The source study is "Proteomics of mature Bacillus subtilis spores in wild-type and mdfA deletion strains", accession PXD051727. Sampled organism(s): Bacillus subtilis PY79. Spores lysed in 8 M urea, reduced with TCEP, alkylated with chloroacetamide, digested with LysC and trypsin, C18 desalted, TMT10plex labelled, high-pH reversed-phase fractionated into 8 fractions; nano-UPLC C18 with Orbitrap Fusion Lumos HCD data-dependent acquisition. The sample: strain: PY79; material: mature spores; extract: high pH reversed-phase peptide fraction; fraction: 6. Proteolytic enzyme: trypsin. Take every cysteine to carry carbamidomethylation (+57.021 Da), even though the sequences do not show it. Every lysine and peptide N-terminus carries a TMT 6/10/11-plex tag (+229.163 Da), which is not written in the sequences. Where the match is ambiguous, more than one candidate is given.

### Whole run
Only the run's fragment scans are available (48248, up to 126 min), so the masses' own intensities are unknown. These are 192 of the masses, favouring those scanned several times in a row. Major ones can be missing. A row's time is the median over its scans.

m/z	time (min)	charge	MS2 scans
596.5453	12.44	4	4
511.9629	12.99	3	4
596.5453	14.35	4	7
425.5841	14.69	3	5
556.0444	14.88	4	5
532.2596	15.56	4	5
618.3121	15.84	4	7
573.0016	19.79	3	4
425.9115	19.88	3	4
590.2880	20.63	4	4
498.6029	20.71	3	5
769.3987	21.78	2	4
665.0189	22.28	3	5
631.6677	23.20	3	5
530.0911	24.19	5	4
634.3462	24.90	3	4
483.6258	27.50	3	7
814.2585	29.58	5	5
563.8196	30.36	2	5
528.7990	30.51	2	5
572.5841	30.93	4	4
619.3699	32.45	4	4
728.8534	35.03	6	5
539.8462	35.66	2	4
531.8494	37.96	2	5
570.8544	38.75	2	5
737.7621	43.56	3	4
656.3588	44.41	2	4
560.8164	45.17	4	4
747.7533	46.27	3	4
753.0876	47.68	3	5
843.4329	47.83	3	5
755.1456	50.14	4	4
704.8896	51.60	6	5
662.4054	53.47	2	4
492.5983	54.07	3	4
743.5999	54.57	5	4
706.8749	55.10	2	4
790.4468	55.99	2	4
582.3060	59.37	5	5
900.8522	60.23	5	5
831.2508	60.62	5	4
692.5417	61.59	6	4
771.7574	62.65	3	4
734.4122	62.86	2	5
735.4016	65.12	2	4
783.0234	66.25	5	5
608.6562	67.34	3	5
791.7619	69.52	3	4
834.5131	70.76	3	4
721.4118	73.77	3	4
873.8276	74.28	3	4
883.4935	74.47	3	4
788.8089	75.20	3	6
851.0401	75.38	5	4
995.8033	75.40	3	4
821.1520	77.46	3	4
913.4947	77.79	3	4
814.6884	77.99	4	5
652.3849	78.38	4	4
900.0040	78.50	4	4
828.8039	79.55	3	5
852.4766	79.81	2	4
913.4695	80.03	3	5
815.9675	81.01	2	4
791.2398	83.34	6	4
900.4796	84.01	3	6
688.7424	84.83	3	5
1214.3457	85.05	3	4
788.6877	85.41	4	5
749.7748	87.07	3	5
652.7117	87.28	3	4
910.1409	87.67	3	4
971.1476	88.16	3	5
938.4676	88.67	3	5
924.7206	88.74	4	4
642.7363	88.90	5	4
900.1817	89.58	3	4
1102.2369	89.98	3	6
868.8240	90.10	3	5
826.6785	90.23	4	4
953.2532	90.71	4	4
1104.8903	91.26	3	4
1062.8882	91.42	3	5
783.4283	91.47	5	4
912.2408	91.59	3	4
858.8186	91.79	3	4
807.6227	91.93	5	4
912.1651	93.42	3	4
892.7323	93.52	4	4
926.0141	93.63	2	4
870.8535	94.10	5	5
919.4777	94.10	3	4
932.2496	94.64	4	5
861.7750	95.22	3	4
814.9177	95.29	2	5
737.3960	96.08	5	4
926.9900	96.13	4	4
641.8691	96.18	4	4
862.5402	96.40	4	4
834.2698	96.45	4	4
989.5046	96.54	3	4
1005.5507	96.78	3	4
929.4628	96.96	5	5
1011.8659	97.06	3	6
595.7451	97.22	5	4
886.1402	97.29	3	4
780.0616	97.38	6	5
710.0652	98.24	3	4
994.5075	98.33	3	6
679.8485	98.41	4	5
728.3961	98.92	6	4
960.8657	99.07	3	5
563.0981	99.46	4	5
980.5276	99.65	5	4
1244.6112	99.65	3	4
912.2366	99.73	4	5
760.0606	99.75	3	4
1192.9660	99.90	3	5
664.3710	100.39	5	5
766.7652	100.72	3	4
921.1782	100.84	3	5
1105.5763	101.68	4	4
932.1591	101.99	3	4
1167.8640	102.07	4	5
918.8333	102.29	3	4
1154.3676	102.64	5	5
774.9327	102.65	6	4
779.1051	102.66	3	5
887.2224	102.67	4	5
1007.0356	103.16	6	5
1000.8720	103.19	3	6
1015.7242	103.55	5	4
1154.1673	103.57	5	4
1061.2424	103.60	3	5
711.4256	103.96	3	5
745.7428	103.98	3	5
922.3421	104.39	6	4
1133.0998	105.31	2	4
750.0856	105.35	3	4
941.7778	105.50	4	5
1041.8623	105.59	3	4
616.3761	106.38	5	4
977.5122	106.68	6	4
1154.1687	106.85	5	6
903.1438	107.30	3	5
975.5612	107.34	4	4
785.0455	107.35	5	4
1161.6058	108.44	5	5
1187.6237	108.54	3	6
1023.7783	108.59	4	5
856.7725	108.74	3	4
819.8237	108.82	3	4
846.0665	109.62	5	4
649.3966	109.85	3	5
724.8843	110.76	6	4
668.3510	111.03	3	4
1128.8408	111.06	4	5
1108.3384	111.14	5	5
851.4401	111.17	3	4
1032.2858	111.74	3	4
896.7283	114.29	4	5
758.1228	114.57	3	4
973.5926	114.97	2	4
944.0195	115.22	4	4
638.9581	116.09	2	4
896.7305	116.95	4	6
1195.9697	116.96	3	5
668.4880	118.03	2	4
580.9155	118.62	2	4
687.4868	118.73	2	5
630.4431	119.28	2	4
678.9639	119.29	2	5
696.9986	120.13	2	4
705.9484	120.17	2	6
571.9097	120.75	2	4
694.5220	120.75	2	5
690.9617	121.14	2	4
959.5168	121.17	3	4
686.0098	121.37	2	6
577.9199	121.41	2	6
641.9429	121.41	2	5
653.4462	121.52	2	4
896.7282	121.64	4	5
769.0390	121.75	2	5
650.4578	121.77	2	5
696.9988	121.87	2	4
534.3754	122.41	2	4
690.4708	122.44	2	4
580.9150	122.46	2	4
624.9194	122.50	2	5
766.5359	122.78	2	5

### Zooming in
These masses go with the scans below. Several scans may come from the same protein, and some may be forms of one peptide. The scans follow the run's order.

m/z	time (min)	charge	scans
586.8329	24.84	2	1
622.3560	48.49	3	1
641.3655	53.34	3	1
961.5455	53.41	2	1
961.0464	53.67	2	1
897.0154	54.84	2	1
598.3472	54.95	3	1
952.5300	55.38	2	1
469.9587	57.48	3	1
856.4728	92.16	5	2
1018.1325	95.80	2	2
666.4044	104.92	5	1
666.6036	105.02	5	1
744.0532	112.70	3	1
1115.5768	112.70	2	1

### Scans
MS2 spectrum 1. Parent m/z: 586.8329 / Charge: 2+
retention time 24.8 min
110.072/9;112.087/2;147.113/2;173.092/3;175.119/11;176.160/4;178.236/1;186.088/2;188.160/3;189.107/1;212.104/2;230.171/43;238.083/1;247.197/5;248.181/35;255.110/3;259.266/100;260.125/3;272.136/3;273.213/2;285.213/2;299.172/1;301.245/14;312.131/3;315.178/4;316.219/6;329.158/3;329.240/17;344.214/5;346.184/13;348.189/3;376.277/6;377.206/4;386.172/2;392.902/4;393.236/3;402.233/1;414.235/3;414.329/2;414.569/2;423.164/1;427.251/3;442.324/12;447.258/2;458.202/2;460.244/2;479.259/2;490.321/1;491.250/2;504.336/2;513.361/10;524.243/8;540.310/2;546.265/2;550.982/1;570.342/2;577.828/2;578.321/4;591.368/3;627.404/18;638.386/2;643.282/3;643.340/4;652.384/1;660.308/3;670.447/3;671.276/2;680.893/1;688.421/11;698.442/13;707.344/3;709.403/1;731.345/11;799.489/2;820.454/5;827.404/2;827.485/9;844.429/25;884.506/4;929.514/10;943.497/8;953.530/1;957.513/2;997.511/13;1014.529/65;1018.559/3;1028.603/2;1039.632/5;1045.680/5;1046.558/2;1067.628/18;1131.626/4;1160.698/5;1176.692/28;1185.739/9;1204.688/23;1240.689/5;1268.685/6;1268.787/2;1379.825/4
Rank 1: VIANAEGNR (almost certain, 99%)
Source protein: Chaperone protein DnaK (dnaK, P17820)
Peak assignments: 175.119: y1; 346.184: y3; 546.265: y5; 660.308: y6; 731.345: y7; 844.429: y8; 329.240: b1; 442.324: b2; 513.361: b3; 627.404: b4; 698.442: b5; 827.485: b6; 884.506: b7; 272.136: y2-NH3; 329.158: y3-NH3; 458.202: y4-NH3; 643.282: y6-NH3; 827.404: y8-NH3; 301.245: a1; 414.329: a2; 670.447: a5; 799.489: a6; 577.828: parent-H2O^2; 578.321: parent-NH3^2; 299.172: internal IAN; 112.087: imm(R-NH3); 230.171: tag ion

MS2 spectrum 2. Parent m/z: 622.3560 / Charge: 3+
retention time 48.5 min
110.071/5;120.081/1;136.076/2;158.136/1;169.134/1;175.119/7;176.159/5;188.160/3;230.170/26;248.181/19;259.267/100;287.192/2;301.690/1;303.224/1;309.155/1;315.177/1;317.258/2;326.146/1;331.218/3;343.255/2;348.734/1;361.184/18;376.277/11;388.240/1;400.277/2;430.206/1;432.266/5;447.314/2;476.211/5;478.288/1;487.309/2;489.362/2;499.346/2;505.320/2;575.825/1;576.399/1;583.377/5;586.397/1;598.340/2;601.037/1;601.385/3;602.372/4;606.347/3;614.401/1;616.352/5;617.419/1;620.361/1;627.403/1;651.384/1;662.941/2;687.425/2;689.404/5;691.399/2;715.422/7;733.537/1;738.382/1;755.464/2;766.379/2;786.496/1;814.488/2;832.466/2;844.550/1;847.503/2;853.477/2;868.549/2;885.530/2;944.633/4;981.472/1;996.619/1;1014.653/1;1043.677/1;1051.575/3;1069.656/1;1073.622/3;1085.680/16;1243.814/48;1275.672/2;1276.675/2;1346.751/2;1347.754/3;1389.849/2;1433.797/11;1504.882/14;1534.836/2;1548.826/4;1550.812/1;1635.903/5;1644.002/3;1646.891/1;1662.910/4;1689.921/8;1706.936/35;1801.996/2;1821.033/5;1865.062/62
Rank 1: TTPSVVAFKDGER (almost certain, 99%)
Source protein: Chaperone protein DnaK (dnaK, P17820) (or a close relative)
Peak assignments: 175.119: y1; 361.184: y3; 476.211: y4; 1051.575: y7; 575.825: y8^2; 1433.797: y11; 1534.836: y12; 331.218: b1; 432.266: b2; 616.352: b4; 715.422: b5; 814.488: b6; 885.530: b7; 1389.849: b9; 1504.882: b10; 598.340: b4-H2O; 303.224: a1; 687.425: a5; 786.496: a6; 1865.062: parent; 120.081: imm(F); 230.170: tag ion
Likely also present: GLVQQIK, 2+, precursor 622.41. Ions: 376.277: y1; 400.277: b2; 489.362: y2; 499.346: b3; 617.419: y3; 627.403: b4; 755.464: b5; 844.550: y5; 868.549: b6

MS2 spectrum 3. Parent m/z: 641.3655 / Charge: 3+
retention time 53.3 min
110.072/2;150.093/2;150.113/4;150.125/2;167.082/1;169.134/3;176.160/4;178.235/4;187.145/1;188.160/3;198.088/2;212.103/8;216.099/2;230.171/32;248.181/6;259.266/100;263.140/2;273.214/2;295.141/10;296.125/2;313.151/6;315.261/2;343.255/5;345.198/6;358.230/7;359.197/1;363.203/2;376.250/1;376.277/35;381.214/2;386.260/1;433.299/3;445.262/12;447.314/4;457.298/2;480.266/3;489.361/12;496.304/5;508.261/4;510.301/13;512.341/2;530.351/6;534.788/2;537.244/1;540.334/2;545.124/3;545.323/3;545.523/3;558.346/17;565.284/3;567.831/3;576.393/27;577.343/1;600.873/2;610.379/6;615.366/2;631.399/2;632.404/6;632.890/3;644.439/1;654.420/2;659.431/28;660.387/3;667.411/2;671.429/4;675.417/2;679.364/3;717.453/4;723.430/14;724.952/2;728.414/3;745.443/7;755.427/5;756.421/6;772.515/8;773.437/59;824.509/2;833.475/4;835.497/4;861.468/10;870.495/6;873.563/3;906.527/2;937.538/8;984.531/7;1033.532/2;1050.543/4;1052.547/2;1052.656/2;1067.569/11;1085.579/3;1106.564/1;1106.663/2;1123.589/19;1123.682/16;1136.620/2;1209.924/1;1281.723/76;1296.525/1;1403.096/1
Rank 1: QSITNPNTIM[Oxidation]SIK with an M+1 precursor (almost certain, 99%)
Source protein: Chaperone protein DnaK (dnaK, P17820)
Peak assignments: 376.277: y1; 489.361: y2; 576.393: y3; 723.430: y4; 358.230: b1; 445.262: b2; 558.346: b3; 773.437: b5; 870.495: b6; 984.531: b7; 1085.579: b8; 659.431: y4-CH4SO; 772.515: y5-CH4SO; 873.563: y6-CH4SO; 540.334: b3-H2O; 755.427: b5-H2O; 1067.569: b8-H2O; 530.351: a3; 745.443: a5; 295.141: internal TNP-H2O; 313.151: internal TNP; 230.171: tag ion

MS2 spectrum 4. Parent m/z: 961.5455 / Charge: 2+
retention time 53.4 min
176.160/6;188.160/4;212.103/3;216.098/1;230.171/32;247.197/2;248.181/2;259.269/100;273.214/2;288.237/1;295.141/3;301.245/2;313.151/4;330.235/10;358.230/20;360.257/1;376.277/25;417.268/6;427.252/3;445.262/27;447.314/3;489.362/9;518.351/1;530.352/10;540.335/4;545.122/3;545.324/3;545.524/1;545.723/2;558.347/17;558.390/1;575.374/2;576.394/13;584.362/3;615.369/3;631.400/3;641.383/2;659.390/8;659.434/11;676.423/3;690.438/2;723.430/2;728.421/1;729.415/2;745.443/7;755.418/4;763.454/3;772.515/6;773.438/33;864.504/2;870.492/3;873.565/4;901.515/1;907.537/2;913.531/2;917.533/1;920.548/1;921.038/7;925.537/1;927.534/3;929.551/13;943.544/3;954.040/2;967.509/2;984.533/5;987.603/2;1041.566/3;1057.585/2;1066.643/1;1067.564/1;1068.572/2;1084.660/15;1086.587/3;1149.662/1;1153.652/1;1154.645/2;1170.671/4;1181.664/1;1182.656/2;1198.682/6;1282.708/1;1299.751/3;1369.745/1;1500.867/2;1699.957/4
Rank 1: QSITNPNTIM[Oxidation]SIK with an M+1 precursor (almost certain, 99%)
Source protein: Chaperone protein DnaK (dnaK, P17820)
Peak assignments: 376.277: y1; 489.362: y2; 576.394: y3; 723.430: y4; 358.230: b1; 445.262: b2; 558.347: b3; 659.390: b4; 773.438: b5; 870.492: b6; 984.533: b7; 659.434: y4-CH4SO; 772.515: y5-CH4SO; 873.565: y6-CH4SO; 987.603: y7-CH4SO; 1084.660: y8-CH4SO; 1299.751: y10-CH4SO; 427.252: b2-H2O; 540.335: b3-H2O; 641.383: b4-H2O; 967.509: b7-NH3; 1067.564: b8-H2O; 330.235: a1; 417.268: a2; 530.352: a3; 631.400: a4; 745.443: a5; 212.103: internal NP; 216.098: internal TN; 295.141: internal TNP-H2O; 313.151: internal TNP; 230.171: tag ion; 1068.572: b8-H2O 13C

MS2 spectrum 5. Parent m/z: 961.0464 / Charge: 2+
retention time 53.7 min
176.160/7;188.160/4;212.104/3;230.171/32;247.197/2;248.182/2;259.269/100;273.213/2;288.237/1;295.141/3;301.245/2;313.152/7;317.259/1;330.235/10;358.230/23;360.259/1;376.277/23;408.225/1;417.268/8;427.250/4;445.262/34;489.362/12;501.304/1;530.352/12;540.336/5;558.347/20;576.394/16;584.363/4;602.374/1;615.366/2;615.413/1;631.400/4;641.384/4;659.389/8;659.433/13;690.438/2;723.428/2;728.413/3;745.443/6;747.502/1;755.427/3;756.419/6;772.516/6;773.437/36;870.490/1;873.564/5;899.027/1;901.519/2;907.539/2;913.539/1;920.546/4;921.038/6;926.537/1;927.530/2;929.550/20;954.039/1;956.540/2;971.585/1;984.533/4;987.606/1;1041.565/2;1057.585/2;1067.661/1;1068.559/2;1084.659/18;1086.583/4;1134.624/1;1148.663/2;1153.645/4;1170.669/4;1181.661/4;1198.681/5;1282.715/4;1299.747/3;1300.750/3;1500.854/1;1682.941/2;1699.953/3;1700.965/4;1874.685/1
Rank 1: QSITNPNTIM[Oxidation]SIK (almost certain, 99%)
Source protein: Chaperone protein DnaK (dnaK, P17820)
Peak assignments: 376.277: y1; 489.362: y2; 576.394: y3; 723.428: y4; 1148.663: y8; 358.230: b1; 445.262: b2; 558.347: b3; 659.389: b4; 773.437: b5; 870.490: b6; 984.533: b7; 659.433: y4-CH4SO; 772.516: y5-CH4SO; 873.564: y6-CH4SO; 987.606: y7-CH4SO; 1084.659: y8-CH4SO; 1299.747: y10-CH4SO; 427.250: b2-H2O; 540.336: b3-H2O; 641.384: b4-H2O; 755.427: b5-H2O; 756.419: b5-NH3; 1068.559: b8-NH3; 330.235: a1; 417.268: a2; 530.352: a3; 631.400: a4; 745.443: a5; 956.540: a7; 212.104: internal NP; 295.141: internal TNP-H2O; 313.152: internal TNP; 230.171: tag ion; 1300.750: y10-CH4SO 13C

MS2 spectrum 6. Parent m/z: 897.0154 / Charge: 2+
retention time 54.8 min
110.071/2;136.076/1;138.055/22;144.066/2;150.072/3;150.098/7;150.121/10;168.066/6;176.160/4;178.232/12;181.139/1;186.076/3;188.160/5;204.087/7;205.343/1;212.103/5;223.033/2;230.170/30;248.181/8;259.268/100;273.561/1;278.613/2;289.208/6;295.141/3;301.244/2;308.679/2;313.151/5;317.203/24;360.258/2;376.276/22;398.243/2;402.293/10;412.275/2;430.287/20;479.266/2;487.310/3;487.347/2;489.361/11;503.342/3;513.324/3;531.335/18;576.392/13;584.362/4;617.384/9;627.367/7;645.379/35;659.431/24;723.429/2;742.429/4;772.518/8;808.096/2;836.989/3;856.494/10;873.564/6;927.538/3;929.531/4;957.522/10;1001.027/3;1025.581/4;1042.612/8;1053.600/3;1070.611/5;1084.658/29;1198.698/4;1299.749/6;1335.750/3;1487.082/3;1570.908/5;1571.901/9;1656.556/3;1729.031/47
Against scan 5, the neutral mass is about 128.06 Da lighter. Shared peaks include scan 5's y1, y2, y3 and y4. Shifted by that mass: that scan's b2 to 317.203 (b1 here), b3 to 430.287 (b2 here), b4 to 531.335 (b3 here), b5 to 645.379 (b4 here), b6 to 742.429 (b5 here).
Rank 1: SITNPNTIM[Oxidation]SIK (almost certain, 99%)
Source protein: Chaperone protein DnaK (dnaK, P17820)
Peak assignments: 376.276: y1; 489.361: y2; 576.392: y3; 723.429: y4; 317.203: b1; 430.287: b2; 531.335: b3; 645.379: b4; 742.429: b5; 957.522: b7; 1070.611: b8; 659.431: y4-CH4SO; 772.518: y5-CH4SO; 873.564: y6-CH4SO; 1084.658: y8-CH4SO; 1198.698: y9-CH4SO; 1299.749: y10-CH4SO; 412.275: b2-H2O; 513.324: b3-H2O; 627.367: b4-H2O; 289.208: a1; 402.293: a2; 503.342: a3; 617.384: a4; 929.531: a7; 1042.612: a8; 295.141: internal TNP-H2O; 313.151: internal TNP; 230.170: tag ion

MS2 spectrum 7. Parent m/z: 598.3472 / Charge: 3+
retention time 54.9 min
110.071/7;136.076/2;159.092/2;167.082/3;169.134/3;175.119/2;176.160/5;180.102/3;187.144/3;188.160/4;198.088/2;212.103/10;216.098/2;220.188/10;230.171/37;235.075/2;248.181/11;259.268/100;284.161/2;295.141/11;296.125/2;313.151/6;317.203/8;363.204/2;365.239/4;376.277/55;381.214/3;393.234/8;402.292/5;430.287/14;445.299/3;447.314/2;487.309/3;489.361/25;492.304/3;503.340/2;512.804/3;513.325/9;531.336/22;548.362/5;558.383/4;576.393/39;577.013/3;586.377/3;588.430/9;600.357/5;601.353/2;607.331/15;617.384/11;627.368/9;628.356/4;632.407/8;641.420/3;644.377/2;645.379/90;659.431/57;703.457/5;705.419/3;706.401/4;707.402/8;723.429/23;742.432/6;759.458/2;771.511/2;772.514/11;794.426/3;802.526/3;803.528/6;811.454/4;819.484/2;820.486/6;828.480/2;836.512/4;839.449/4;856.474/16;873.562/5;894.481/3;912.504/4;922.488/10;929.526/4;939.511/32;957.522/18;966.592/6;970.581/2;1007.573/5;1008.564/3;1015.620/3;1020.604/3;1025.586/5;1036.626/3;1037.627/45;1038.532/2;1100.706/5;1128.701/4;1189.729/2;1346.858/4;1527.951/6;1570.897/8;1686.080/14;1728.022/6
The same neutral mass as scan 6, at another charge and at about the same time. The peaks in common include that scan's b3, b4, b5, b7, y1, y2, y3 and y4.
Rank 1: SITNPNTIM[Oxidation]SIK (almost certain, 99%)
Source protein: Chaperone protein DnaK (dnaK, P17820)
Peak assignments: 376.277: y1; 489.361: y2; 576.393: y3; 723.429: y4; 836.512: y5; 317.203: b1; 430.287: b2; 531.336: b3; 645.379: b4; 742.432: b5; 856.474: b6; 957.522: b7; 558.383: y3-H2O; 659.431: y4-CH4SO; 705.419: y4-H2O; 706.401: y4-NH3; 772.514: y5-CH4SO; 819.484: y5-NH3; 873.562: y6-CH4SO; 513.325: b3-H2O; 627.368: b4-H2O; 628.356: b4-NH3; 839.449: b6-NH3; 939.511: b7-H2O; 402.292: a2; 503.340: a3; 617.384: a4; 828.480: a6; 929.526: a7; 577.013: parent-CH4SO^3; 198.088: internal TN-H2O; 212.103: internal NP; 216.098: internal TN; 235.075: internal M[Oxidation]S; 295.141: internal TNP-H2O; 313.151: internal TNP; 230.171: tag ion

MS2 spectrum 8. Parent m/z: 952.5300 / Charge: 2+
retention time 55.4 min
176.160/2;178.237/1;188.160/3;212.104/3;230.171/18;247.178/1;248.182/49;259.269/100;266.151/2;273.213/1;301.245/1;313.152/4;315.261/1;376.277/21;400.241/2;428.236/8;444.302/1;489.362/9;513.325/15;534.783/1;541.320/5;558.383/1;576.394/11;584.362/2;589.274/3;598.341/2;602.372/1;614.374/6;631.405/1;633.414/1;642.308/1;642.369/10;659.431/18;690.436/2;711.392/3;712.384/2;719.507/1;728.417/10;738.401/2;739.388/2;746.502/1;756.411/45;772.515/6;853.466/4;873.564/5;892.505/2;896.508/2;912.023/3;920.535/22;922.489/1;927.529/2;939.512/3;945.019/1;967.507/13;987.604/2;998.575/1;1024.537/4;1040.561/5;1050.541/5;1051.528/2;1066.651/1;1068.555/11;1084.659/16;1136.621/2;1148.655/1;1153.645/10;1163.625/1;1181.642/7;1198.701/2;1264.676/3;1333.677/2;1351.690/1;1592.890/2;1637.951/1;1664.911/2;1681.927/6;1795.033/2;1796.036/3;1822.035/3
Against scan 5, the neutral mass is about 17.03 Da lighter. Recurring here: that scan's y1, y2, y3 and y8. Shifted by that mass: that scan's b2 to 428.236, b3 to 541.320, b4 to 642.369, b5 to 756.411, b6 to 853.466.
Rank 1: Q[Ammonia-loss]SITNPNTIM[Oxidation]SIK (more likely than not, 70%)
Source protein: Chaperone protein DnaK (dnaK, P17820), if the peptide is right
Peak assignments: 376.277: y1; 489.362: y2; 576.394: y3; 1148.655: y8; 428.236: b2; 541.320: b3; 642.369: b4; 756.411: b5; 853.466: b6; 967.507: b7; 1068.555: b8; 1181.642: b9; 558.383: y3-H2O; 659.431: y4-CH4SO; 772.515: y5-CH4SO; 873.564: y6-CH4SO; 920.535: y6-NH3; 987.604: y7-CH4SO; 1084.659: y8-CH4SO; 1198.701: y9-CH4SO; 738.401: b5-H2O; 739.388: b5-NH3; 1050.541: b8-H2O; 1051.528: b8-NH3; 1163.625: b9-H2O; 1264.676: b10-CH4SO; 400.241: a2; 513.325: a3; 614.374: a4; 728.417: a5; 939.512: a7; 1040.561: a8; 1153.645: a9; 313.152: internal TNP; 230.171: tag ion

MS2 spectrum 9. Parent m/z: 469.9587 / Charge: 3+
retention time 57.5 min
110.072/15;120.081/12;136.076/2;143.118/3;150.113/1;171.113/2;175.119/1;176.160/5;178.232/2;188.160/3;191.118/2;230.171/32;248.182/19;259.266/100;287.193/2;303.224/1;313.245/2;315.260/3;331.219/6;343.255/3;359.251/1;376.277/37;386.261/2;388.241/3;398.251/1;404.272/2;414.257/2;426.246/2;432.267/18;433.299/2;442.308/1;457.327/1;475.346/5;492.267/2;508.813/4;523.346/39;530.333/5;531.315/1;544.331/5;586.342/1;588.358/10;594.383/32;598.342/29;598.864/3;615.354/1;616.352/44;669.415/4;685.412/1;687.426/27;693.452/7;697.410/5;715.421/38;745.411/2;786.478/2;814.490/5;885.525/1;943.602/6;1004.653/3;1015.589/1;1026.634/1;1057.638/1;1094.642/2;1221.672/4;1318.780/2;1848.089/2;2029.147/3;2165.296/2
Compared with scan 2, this peptide measures about 457.19 Da lighter. Shared peaks include that scan's b1, b2, b4, b5, b6 and b7. Shifted by that mass: scan 2's y7 to 594.383 (y3 here).
Rank 1: TTPSVVAFK (almost certain, 99%)
Source protein: Chaperone protein DnaK (dnaK, P17820)
Peak assignments: 376.277: y1; 523.346: y2; 594.383: y3; 693.452: y4; 331.219: b1; 432.267: b2; 616.352: b4; 715.421: b5; 814.490: b6; 885.525: b7; 359.251: y1-NH3; 414.257: b2-H2O; 598.342: b4-H2O; 697.410: b5-H2O; 303.224: a1; 404.272: a2; 588.358: a4; 687.426: a5; 143.118: internal VA-CO; 171.113: internal VA; 120.081: imm(F); 230.171: tag ion

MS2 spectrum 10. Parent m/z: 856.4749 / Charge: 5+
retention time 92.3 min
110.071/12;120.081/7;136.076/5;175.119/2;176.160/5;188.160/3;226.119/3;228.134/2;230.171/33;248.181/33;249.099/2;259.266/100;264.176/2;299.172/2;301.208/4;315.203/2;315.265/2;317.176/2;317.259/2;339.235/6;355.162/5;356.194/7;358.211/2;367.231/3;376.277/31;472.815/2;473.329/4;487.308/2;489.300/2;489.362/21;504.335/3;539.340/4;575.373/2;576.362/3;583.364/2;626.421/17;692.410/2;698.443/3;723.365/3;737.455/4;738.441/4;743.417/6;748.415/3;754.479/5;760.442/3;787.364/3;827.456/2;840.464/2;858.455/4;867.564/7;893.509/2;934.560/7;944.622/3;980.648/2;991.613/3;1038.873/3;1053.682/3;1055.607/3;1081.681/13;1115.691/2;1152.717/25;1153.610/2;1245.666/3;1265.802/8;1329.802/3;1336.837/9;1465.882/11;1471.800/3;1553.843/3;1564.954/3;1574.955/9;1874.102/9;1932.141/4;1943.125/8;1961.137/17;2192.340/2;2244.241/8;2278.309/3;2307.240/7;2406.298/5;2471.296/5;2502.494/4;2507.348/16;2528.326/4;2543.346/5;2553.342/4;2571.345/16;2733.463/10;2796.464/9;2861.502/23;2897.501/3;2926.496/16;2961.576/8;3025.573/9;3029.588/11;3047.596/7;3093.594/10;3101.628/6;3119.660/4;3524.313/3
Rank 1: HM[Oxidation]GTDYKVEIEGKDYTPQEVSAIILQHLK with an M+3 precursor (more likely than not, 70%); or HM[Oxidation]GTDYKVEIEGKDYTPQ[Deamidated]EVSAIILQHLK with an M+2 precursor (less likely, 20%)
A deamidated peptide is hard to tell from a heavier isotope of the unmodified one.
Source protein: Chaperone protein DnaK (dnaK, P17820)
Peak assignments, assuming the first: 376.277: y1; 489.362: y2; 626.421: y3; 754.479: y4; 867.564: y5; 980.648: y6; 367.231: b1; 787.364: b5; 2307.240: b14; 2571.345: b16; 2796.464: b18; 737.455: y4-NH3; 723.365: b5-CH4SO; 1471.800: b9-CH4SO; 2406.298: b15-CH4SO; 2507.348: b16-CH4SO; 2553.342: b16-H2O; 2861.502: b19-CH4SO; 3047.596: b21-CH4SO; 3093.594: b21-H2O; 339.235: a1; 2543.346: a16; 355.162: internal PQE; 110.071: imm(H); 136.076: imm(Y); 230.171: tag ion

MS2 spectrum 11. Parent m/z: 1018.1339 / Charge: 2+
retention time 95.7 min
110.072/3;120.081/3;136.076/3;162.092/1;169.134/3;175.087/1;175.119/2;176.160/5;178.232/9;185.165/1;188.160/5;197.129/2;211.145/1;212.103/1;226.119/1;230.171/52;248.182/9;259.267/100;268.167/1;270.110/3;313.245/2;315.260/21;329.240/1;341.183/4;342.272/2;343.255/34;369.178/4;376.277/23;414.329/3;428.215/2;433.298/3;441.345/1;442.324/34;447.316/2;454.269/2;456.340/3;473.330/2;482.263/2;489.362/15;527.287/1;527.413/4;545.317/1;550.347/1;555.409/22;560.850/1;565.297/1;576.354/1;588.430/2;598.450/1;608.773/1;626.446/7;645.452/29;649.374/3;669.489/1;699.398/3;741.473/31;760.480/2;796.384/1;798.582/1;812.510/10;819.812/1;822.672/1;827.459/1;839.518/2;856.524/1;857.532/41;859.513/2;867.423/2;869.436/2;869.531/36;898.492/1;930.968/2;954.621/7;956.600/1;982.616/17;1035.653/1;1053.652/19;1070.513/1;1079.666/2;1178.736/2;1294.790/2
Rank 1: IVIADAGLPVPDGVLK (almost certain, 99%)
Source protein: D-ribose pyranase (rbsD, P36946)
Peak assignments: 376.277: y1; 489.362: y2; 588.430: y3; 645.452: y4; 760.480: y5; 857.532: y6; 956.600: y7; 1053.652: y8; 1294.790: y11; 343.255: b1; 442.324: b2; 555.409: b3; 626.446: b4; 741.473: b5; 812.510: b6; 869.531: b7; 982.616: b8; 1079.666: b9; 1178.736: b10; 839.518: y6-H2O; 315.260: a1; 414.329: a2; 527.413: a3; 598.450: a4; 954.621: a8; 169.134: internal PV-CO; 197.129: internal PV; 211.145: internal LP; 268.167: internal GLP; 270.110: internal PDG; 369.178: internal VPDG; 482.263: internal PDGVL; 565.297: internal PVPDGV; 230.171: tag ion

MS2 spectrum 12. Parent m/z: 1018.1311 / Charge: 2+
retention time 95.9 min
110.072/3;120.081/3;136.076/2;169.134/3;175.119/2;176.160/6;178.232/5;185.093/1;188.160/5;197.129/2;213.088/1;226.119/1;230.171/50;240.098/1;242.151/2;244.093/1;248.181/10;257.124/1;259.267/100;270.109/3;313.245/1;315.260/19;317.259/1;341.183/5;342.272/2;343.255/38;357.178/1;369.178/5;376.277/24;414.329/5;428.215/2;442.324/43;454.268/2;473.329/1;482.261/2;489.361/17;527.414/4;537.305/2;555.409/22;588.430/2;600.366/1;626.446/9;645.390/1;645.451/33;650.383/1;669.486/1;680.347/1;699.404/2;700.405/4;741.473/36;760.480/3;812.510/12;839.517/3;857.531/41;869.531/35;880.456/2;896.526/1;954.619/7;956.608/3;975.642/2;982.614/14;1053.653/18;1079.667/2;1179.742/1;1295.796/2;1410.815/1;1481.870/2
Same precursor as scan 11 and at about the same time. Shared peaks include scan 11's y1, y2, y3, y4, y5, y6, y7 and y8.
Rank 1: IVIADAGLPVPDGVLK (almost certain, 99%)
Source protein: D-ribose pyranase (rbsD, P36946)
Peak assignments: 376.277: y1; 489.361: y2; 588.430: y3; 645.451: y4; 760.480: y5; 857.531: y6; 956.608: y7; 1053.653: y8; 343.255: b1; 442.324: b2; 555.409: b3; 626.446: b4; 741.473: b5; 812.510: b6; 869.531: b7; 982.614: b8; 1079.667: b9; 839.517: y6-H2O; 315.260: a1; 414.329: a2; 527.414: a3; 954.619: a8; 169.134: internal PV-CO; 185.093: internal PD-CO; 197.129: internal PV; 213.088: internal PD; 242.151: internal AGL; 244.093: internal DAG; 270.109: internal PDG; 357.178: internal DAGL; 369.178: internal VPDG; 482.261: internal PDGVL; 230.171: tag ion

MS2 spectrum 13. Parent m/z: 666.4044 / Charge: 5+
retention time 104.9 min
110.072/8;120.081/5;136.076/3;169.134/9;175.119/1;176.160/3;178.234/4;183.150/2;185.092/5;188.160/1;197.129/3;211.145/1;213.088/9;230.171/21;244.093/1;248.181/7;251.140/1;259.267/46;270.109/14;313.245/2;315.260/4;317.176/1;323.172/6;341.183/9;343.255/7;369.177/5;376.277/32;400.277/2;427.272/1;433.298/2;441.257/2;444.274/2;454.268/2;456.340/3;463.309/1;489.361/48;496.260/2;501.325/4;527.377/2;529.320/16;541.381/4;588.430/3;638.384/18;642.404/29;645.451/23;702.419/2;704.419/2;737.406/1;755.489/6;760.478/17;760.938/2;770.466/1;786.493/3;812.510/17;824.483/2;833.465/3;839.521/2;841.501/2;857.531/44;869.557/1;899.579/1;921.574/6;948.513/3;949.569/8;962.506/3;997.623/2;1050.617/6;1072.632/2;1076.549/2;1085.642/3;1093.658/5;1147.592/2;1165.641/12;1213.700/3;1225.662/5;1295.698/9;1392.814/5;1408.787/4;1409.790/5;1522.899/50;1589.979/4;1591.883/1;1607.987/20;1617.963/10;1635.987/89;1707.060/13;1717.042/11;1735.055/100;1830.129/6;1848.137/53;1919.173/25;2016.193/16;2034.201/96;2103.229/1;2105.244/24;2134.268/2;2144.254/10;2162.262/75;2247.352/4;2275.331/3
Compared with scan 11, this peptide measures about 1292.73 Da heavier. The peaks in common include that scan's b1, y1, y2, y3, y4, y5 and y6. Shifted by that mass: scan 11's b2 to 1735.055 (b12 here), b3 to 1848.137 (b13 here), b4 to 1919.173 (b14 here), b5 to 2034.201 (b15 here), b6 to 2105.244 (b16 here).
Rank 1: ILADLGHTDKIVIADAGLPVPDGVLK (almost certain, 99%)
Source protein: D-ribose pyranase (rbsD, P36946)
Peak assignments: 376.277: y1; 489.361: y2; 588.430: y3; 645.451: y4; 760.478: y5; 857.531: y6; 343.255: b1; 456.340: b2; 527.377: b3; 642.404: b4; 755.489: b5; 812.510: b6; 949.569: b7; 1050.617: b8; 1165.641: b9; 1522.899: b10; 1635.987: b11; 1735.055: b12; 1848.137: b13; 1919.173: b14; 2034.201: b15; 2105.244: b16; 702.419: b16^3; 2162.262: b17; 2275.331: b18; 839.521: y6-H2O; 1617.963: b11-H2O; 1717.042: b12-H2O; 1830.129: b13-H2O; 2016.193: b15-H2O; 2144.254: b17-H2O; 1072.632: b17-H2O^2; 315.260: a1; 921.574: a7; 1607.987: a11; 1707.060: a12; 2134.268: a17; 2247.352: a18; 169.134: internal PV-CO; 183.150: internal LP-CO; 185.092: internal PD-CO; 197.129: internal PV; 211.145: internal LP; 213.088: internal PD; 244.093: internal DAG; 270.109: internal PDG; 369.177: internal VPDG; 110.072: imm(H); 230.171: tag ion

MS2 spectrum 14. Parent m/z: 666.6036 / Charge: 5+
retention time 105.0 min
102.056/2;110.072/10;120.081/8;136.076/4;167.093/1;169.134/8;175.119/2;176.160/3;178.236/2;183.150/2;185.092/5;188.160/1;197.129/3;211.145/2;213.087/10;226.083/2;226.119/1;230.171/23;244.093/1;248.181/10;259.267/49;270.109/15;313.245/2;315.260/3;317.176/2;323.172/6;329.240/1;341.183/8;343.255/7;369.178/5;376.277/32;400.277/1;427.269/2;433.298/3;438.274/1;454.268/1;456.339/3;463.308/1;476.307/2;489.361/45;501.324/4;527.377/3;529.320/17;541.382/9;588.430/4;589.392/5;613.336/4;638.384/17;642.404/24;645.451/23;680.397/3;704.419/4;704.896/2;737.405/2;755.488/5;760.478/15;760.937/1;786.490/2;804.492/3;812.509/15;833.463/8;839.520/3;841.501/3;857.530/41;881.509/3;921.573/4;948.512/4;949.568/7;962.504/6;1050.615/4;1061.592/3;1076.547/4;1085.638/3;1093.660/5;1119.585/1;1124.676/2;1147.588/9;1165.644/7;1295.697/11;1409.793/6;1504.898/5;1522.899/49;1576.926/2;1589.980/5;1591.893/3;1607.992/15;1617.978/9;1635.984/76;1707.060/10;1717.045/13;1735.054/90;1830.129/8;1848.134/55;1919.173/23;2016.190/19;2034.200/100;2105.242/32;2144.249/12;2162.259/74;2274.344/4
Rank 1: ILADLGHTDKIVIADAGLPVPDGVLK with an M+1 precursor (almost certain, 99%)
Source protein: D-ribose pyranase (rbsD, P36946)
Peak assignments: 376.277: y1; 489.361: y2; 588.430: y3; 645.451: y4; 760.478: y5; 857.530: y6; 343.255: b1; 456.339: b2; 527.377: b3; 642.404: b4; 755.488: b5; 812.509: b6; 949.568: b7; 1050.615: b8; 1165.644: b9; 1522.899: b10; 1635.984: b11; 1735.054: b12; 1848.134: b13; 1919.173: b14; 2034.200: b15; 2105.242: b16; 2162.259: b17; 839.520: y6-H2O; 1576.926: y14-NH3; 1504.898: b10-H2O; 1617.978: b11-H2O; 1717.045: b12-H2O; 1830.129: b13-H2O; 2016.190: b15-H2O; 2144.249: b17-H2O; 315.260: a1; 921.573: a7; 1607.992: a11; 1707.060: a12; 169.134: internal PV-CO; 183.150: internal LP-CO; 185.092: internal PD-CO; 197.129: internal PV; 211.145: internal LP; 213.087: internal PD; 244.093: internal DAG; 270.109: internal PDG; 369.178: internal VPDG; 110.072: imm(H); 230.171: tag ion

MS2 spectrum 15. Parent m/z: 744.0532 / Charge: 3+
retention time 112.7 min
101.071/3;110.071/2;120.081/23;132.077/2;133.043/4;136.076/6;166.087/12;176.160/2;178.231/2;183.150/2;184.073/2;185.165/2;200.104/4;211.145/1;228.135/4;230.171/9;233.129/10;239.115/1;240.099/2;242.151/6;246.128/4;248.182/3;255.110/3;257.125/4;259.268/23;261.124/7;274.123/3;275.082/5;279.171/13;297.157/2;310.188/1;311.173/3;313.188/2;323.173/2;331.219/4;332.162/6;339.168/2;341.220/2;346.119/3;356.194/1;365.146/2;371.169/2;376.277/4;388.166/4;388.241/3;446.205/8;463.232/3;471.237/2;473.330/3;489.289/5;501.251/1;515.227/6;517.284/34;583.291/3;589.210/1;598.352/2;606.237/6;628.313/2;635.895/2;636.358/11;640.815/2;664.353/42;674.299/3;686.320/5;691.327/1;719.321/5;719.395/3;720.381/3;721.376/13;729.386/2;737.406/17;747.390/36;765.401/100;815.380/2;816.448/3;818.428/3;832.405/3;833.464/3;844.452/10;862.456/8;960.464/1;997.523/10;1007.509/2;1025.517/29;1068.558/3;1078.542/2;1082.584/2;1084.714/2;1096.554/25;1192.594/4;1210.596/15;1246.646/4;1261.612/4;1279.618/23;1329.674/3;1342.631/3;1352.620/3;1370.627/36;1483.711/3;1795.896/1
Rank 1: TGEFTPYANCILQAGVLF (almost certain, 99%)
Source protein: D-ribose pyranase (rbsD, P36946)
Peak assignments: 166.087: y1; 279.171: y2; 331.219: b1; 388.241: b2; 517.284: b3; 664.353: b4; 765.401: b5; 862.456: b6; 1025.517: b7; 1096.554: b8; 1210.596: b9; 1370.627: b10; 1483.711: b11; 1795.896: b14; 747.390: b5-H2O; 1007.509: b7-H2O; 1078.542: b8-H2O; 1192.594: b9-H2O; 1352.620: b10-H2O; 489.289: a3; 636.358: a4; 737.406: a5; 997.523: a7; 1068.558: a8; 1342.631: a10; 200.104: internal QA; 228.135: internal AGV; 233.129: internal PY-CO; 242.151: internal LQ; 246.128: internal CI-CO; 257.125: internal QAG; 261.124: internal PY; 274.123: internal CI; 275.082: internal NC; 313.188: internal LQA; 332.162: internal PYA; 341.220: internal AGVL; 346.119: internal ANC; 356.194: internal QAGV; 388.166: internal NCI; 446.205: internal PYAN; 501.251: internal NCIL; 606.237: internal PYANC; 719.321: internal PYANCI; 101.071: imm(Q); 120.081: imm(F); 133.043: imm(C(cam)); 136.076: imm(Y); 230.171: tag ion

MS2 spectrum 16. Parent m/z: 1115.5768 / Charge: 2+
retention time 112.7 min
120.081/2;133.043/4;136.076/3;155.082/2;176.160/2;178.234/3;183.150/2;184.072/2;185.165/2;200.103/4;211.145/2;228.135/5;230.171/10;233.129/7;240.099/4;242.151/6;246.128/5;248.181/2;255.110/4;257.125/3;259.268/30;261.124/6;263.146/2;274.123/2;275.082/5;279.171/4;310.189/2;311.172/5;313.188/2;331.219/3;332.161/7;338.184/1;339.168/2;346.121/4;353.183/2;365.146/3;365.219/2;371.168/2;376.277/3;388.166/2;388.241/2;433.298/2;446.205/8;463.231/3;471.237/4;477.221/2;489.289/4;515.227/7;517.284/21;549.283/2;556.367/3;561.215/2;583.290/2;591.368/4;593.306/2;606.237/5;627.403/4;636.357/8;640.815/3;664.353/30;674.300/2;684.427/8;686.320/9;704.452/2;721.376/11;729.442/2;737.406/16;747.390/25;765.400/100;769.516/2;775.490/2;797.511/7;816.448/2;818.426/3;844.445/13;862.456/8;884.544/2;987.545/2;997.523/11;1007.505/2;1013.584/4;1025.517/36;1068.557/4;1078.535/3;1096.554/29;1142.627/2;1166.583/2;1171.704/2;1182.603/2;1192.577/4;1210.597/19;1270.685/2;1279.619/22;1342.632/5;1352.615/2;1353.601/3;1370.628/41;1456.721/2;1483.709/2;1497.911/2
Same neutral mass as scan 15, at another charge and at about the same time. Recurring here: that scan's b5, b6, b7, b8, b9, b10, b11 and y2.
Rank 1: TGEFTPYANCILQAGVLF (almost certain, 99%)
Source protein: D-ribose pyranase (rbsD, P36946)
Peak assignments: 279.171: y2; 331.219: b1; 388.241: b2; 517.284: b3; 664.353: b4; 765.400: b5; 862.456: b6; 1025.517: b7; 1096.554: b8; 1210.597: b9; 1370.628: b10; 1483.709: b11; 747.390: b5-H2O; 844.445: b6-H2O; 1007.505: b7-H2O; 1078.535: b8-H2O; 1192.577: b9-H2O; 1352.615: b10-H2O; 1353.601: b10-NH3; 489.289: a3; 636.357: a4; 737.406: a5; 997.523: a7; 1068.557: a8; 1182.603: a9; 1342.632: a10; 200.103: internal QA; 228.135: internal AGV; 233.129: internal PY-CO; 242.151: internal LQ; 246.128: internal CI-CO; 257.125: internal QAG; 261.124: internal PY; 274.123: internal CI; 275.082: internal NC; 313.188: internal LQA; 332.161: internal PYA; 346.121: internal ANC; 388.166: internal NCI; 446.205: internal PYAN; 606.237: internal PYANC; 120.081: imm(F); 133.043: imm(C(cam)); 136.076: imm(Y); 230.171: tag ion

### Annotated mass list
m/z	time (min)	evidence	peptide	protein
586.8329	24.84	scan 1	VIANAEGNR	dnaK
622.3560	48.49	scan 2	TTPSVVAFKDGER	dnaK (or a close relative)
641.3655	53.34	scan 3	QSITNPNTIM[Oxidation]SIK with an M+1 precursor	dnaK
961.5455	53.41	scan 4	QSITNPNTIM[Oxidation]SIK with an M+1 precursor	dnaK
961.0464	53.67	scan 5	QSITNPNTIM[Oxidation]SIK	dnaK
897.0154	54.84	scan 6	SITNPNTIM[Oxidation]SIK	dnaK
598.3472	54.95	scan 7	SITNPNTIM[Oxidation]SIK	dnaK
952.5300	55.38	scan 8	Q[Ammonia-loss]SITNPNTIM[Oxidation]SIK (uncertain)	dnaK, if the peptide is right
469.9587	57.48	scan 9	TTPSVVAFK	dnaK
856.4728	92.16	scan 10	HM[Oxidation]GTDYKVEIEGKDYTPQEVSAIILQHLK with an M+3 precursor (uncertain)	dnaK
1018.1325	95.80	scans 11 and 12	IVIADAGLPVPDGVLK	rbsD
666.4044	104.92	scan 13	ILADLGHTDKIVIADAGLPVPDGVLK	rbsD
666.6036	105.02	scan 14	ILADLGHTDKIVIADAGLPVPDGVLK with an M+1 precursor	rbsD
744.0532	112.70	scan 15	TGEFTPYANCILQAGVLF	rbsD
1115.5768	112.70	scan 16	TGEFTPYANCILQAGVLF	rbsD

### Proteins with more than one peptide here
- Scans 1, 2, 3, 4, 5, 6, 7, 9 and 10: 6 peptides of Chaperone protein DnaK (dnaK, P17820). These scans cover residues 26-47, 56-68 and 70-98 of its 611 residues. 1 of the peptides could also come from a close relative. Scan 8 may belong here too.
- Scans 11, 12, 13, 14, 15 and 16: 3 peptides of D-ribose pyranase (rbsD, P36946). These scans cover residues 14-39 and 114-131 of its 131 residues.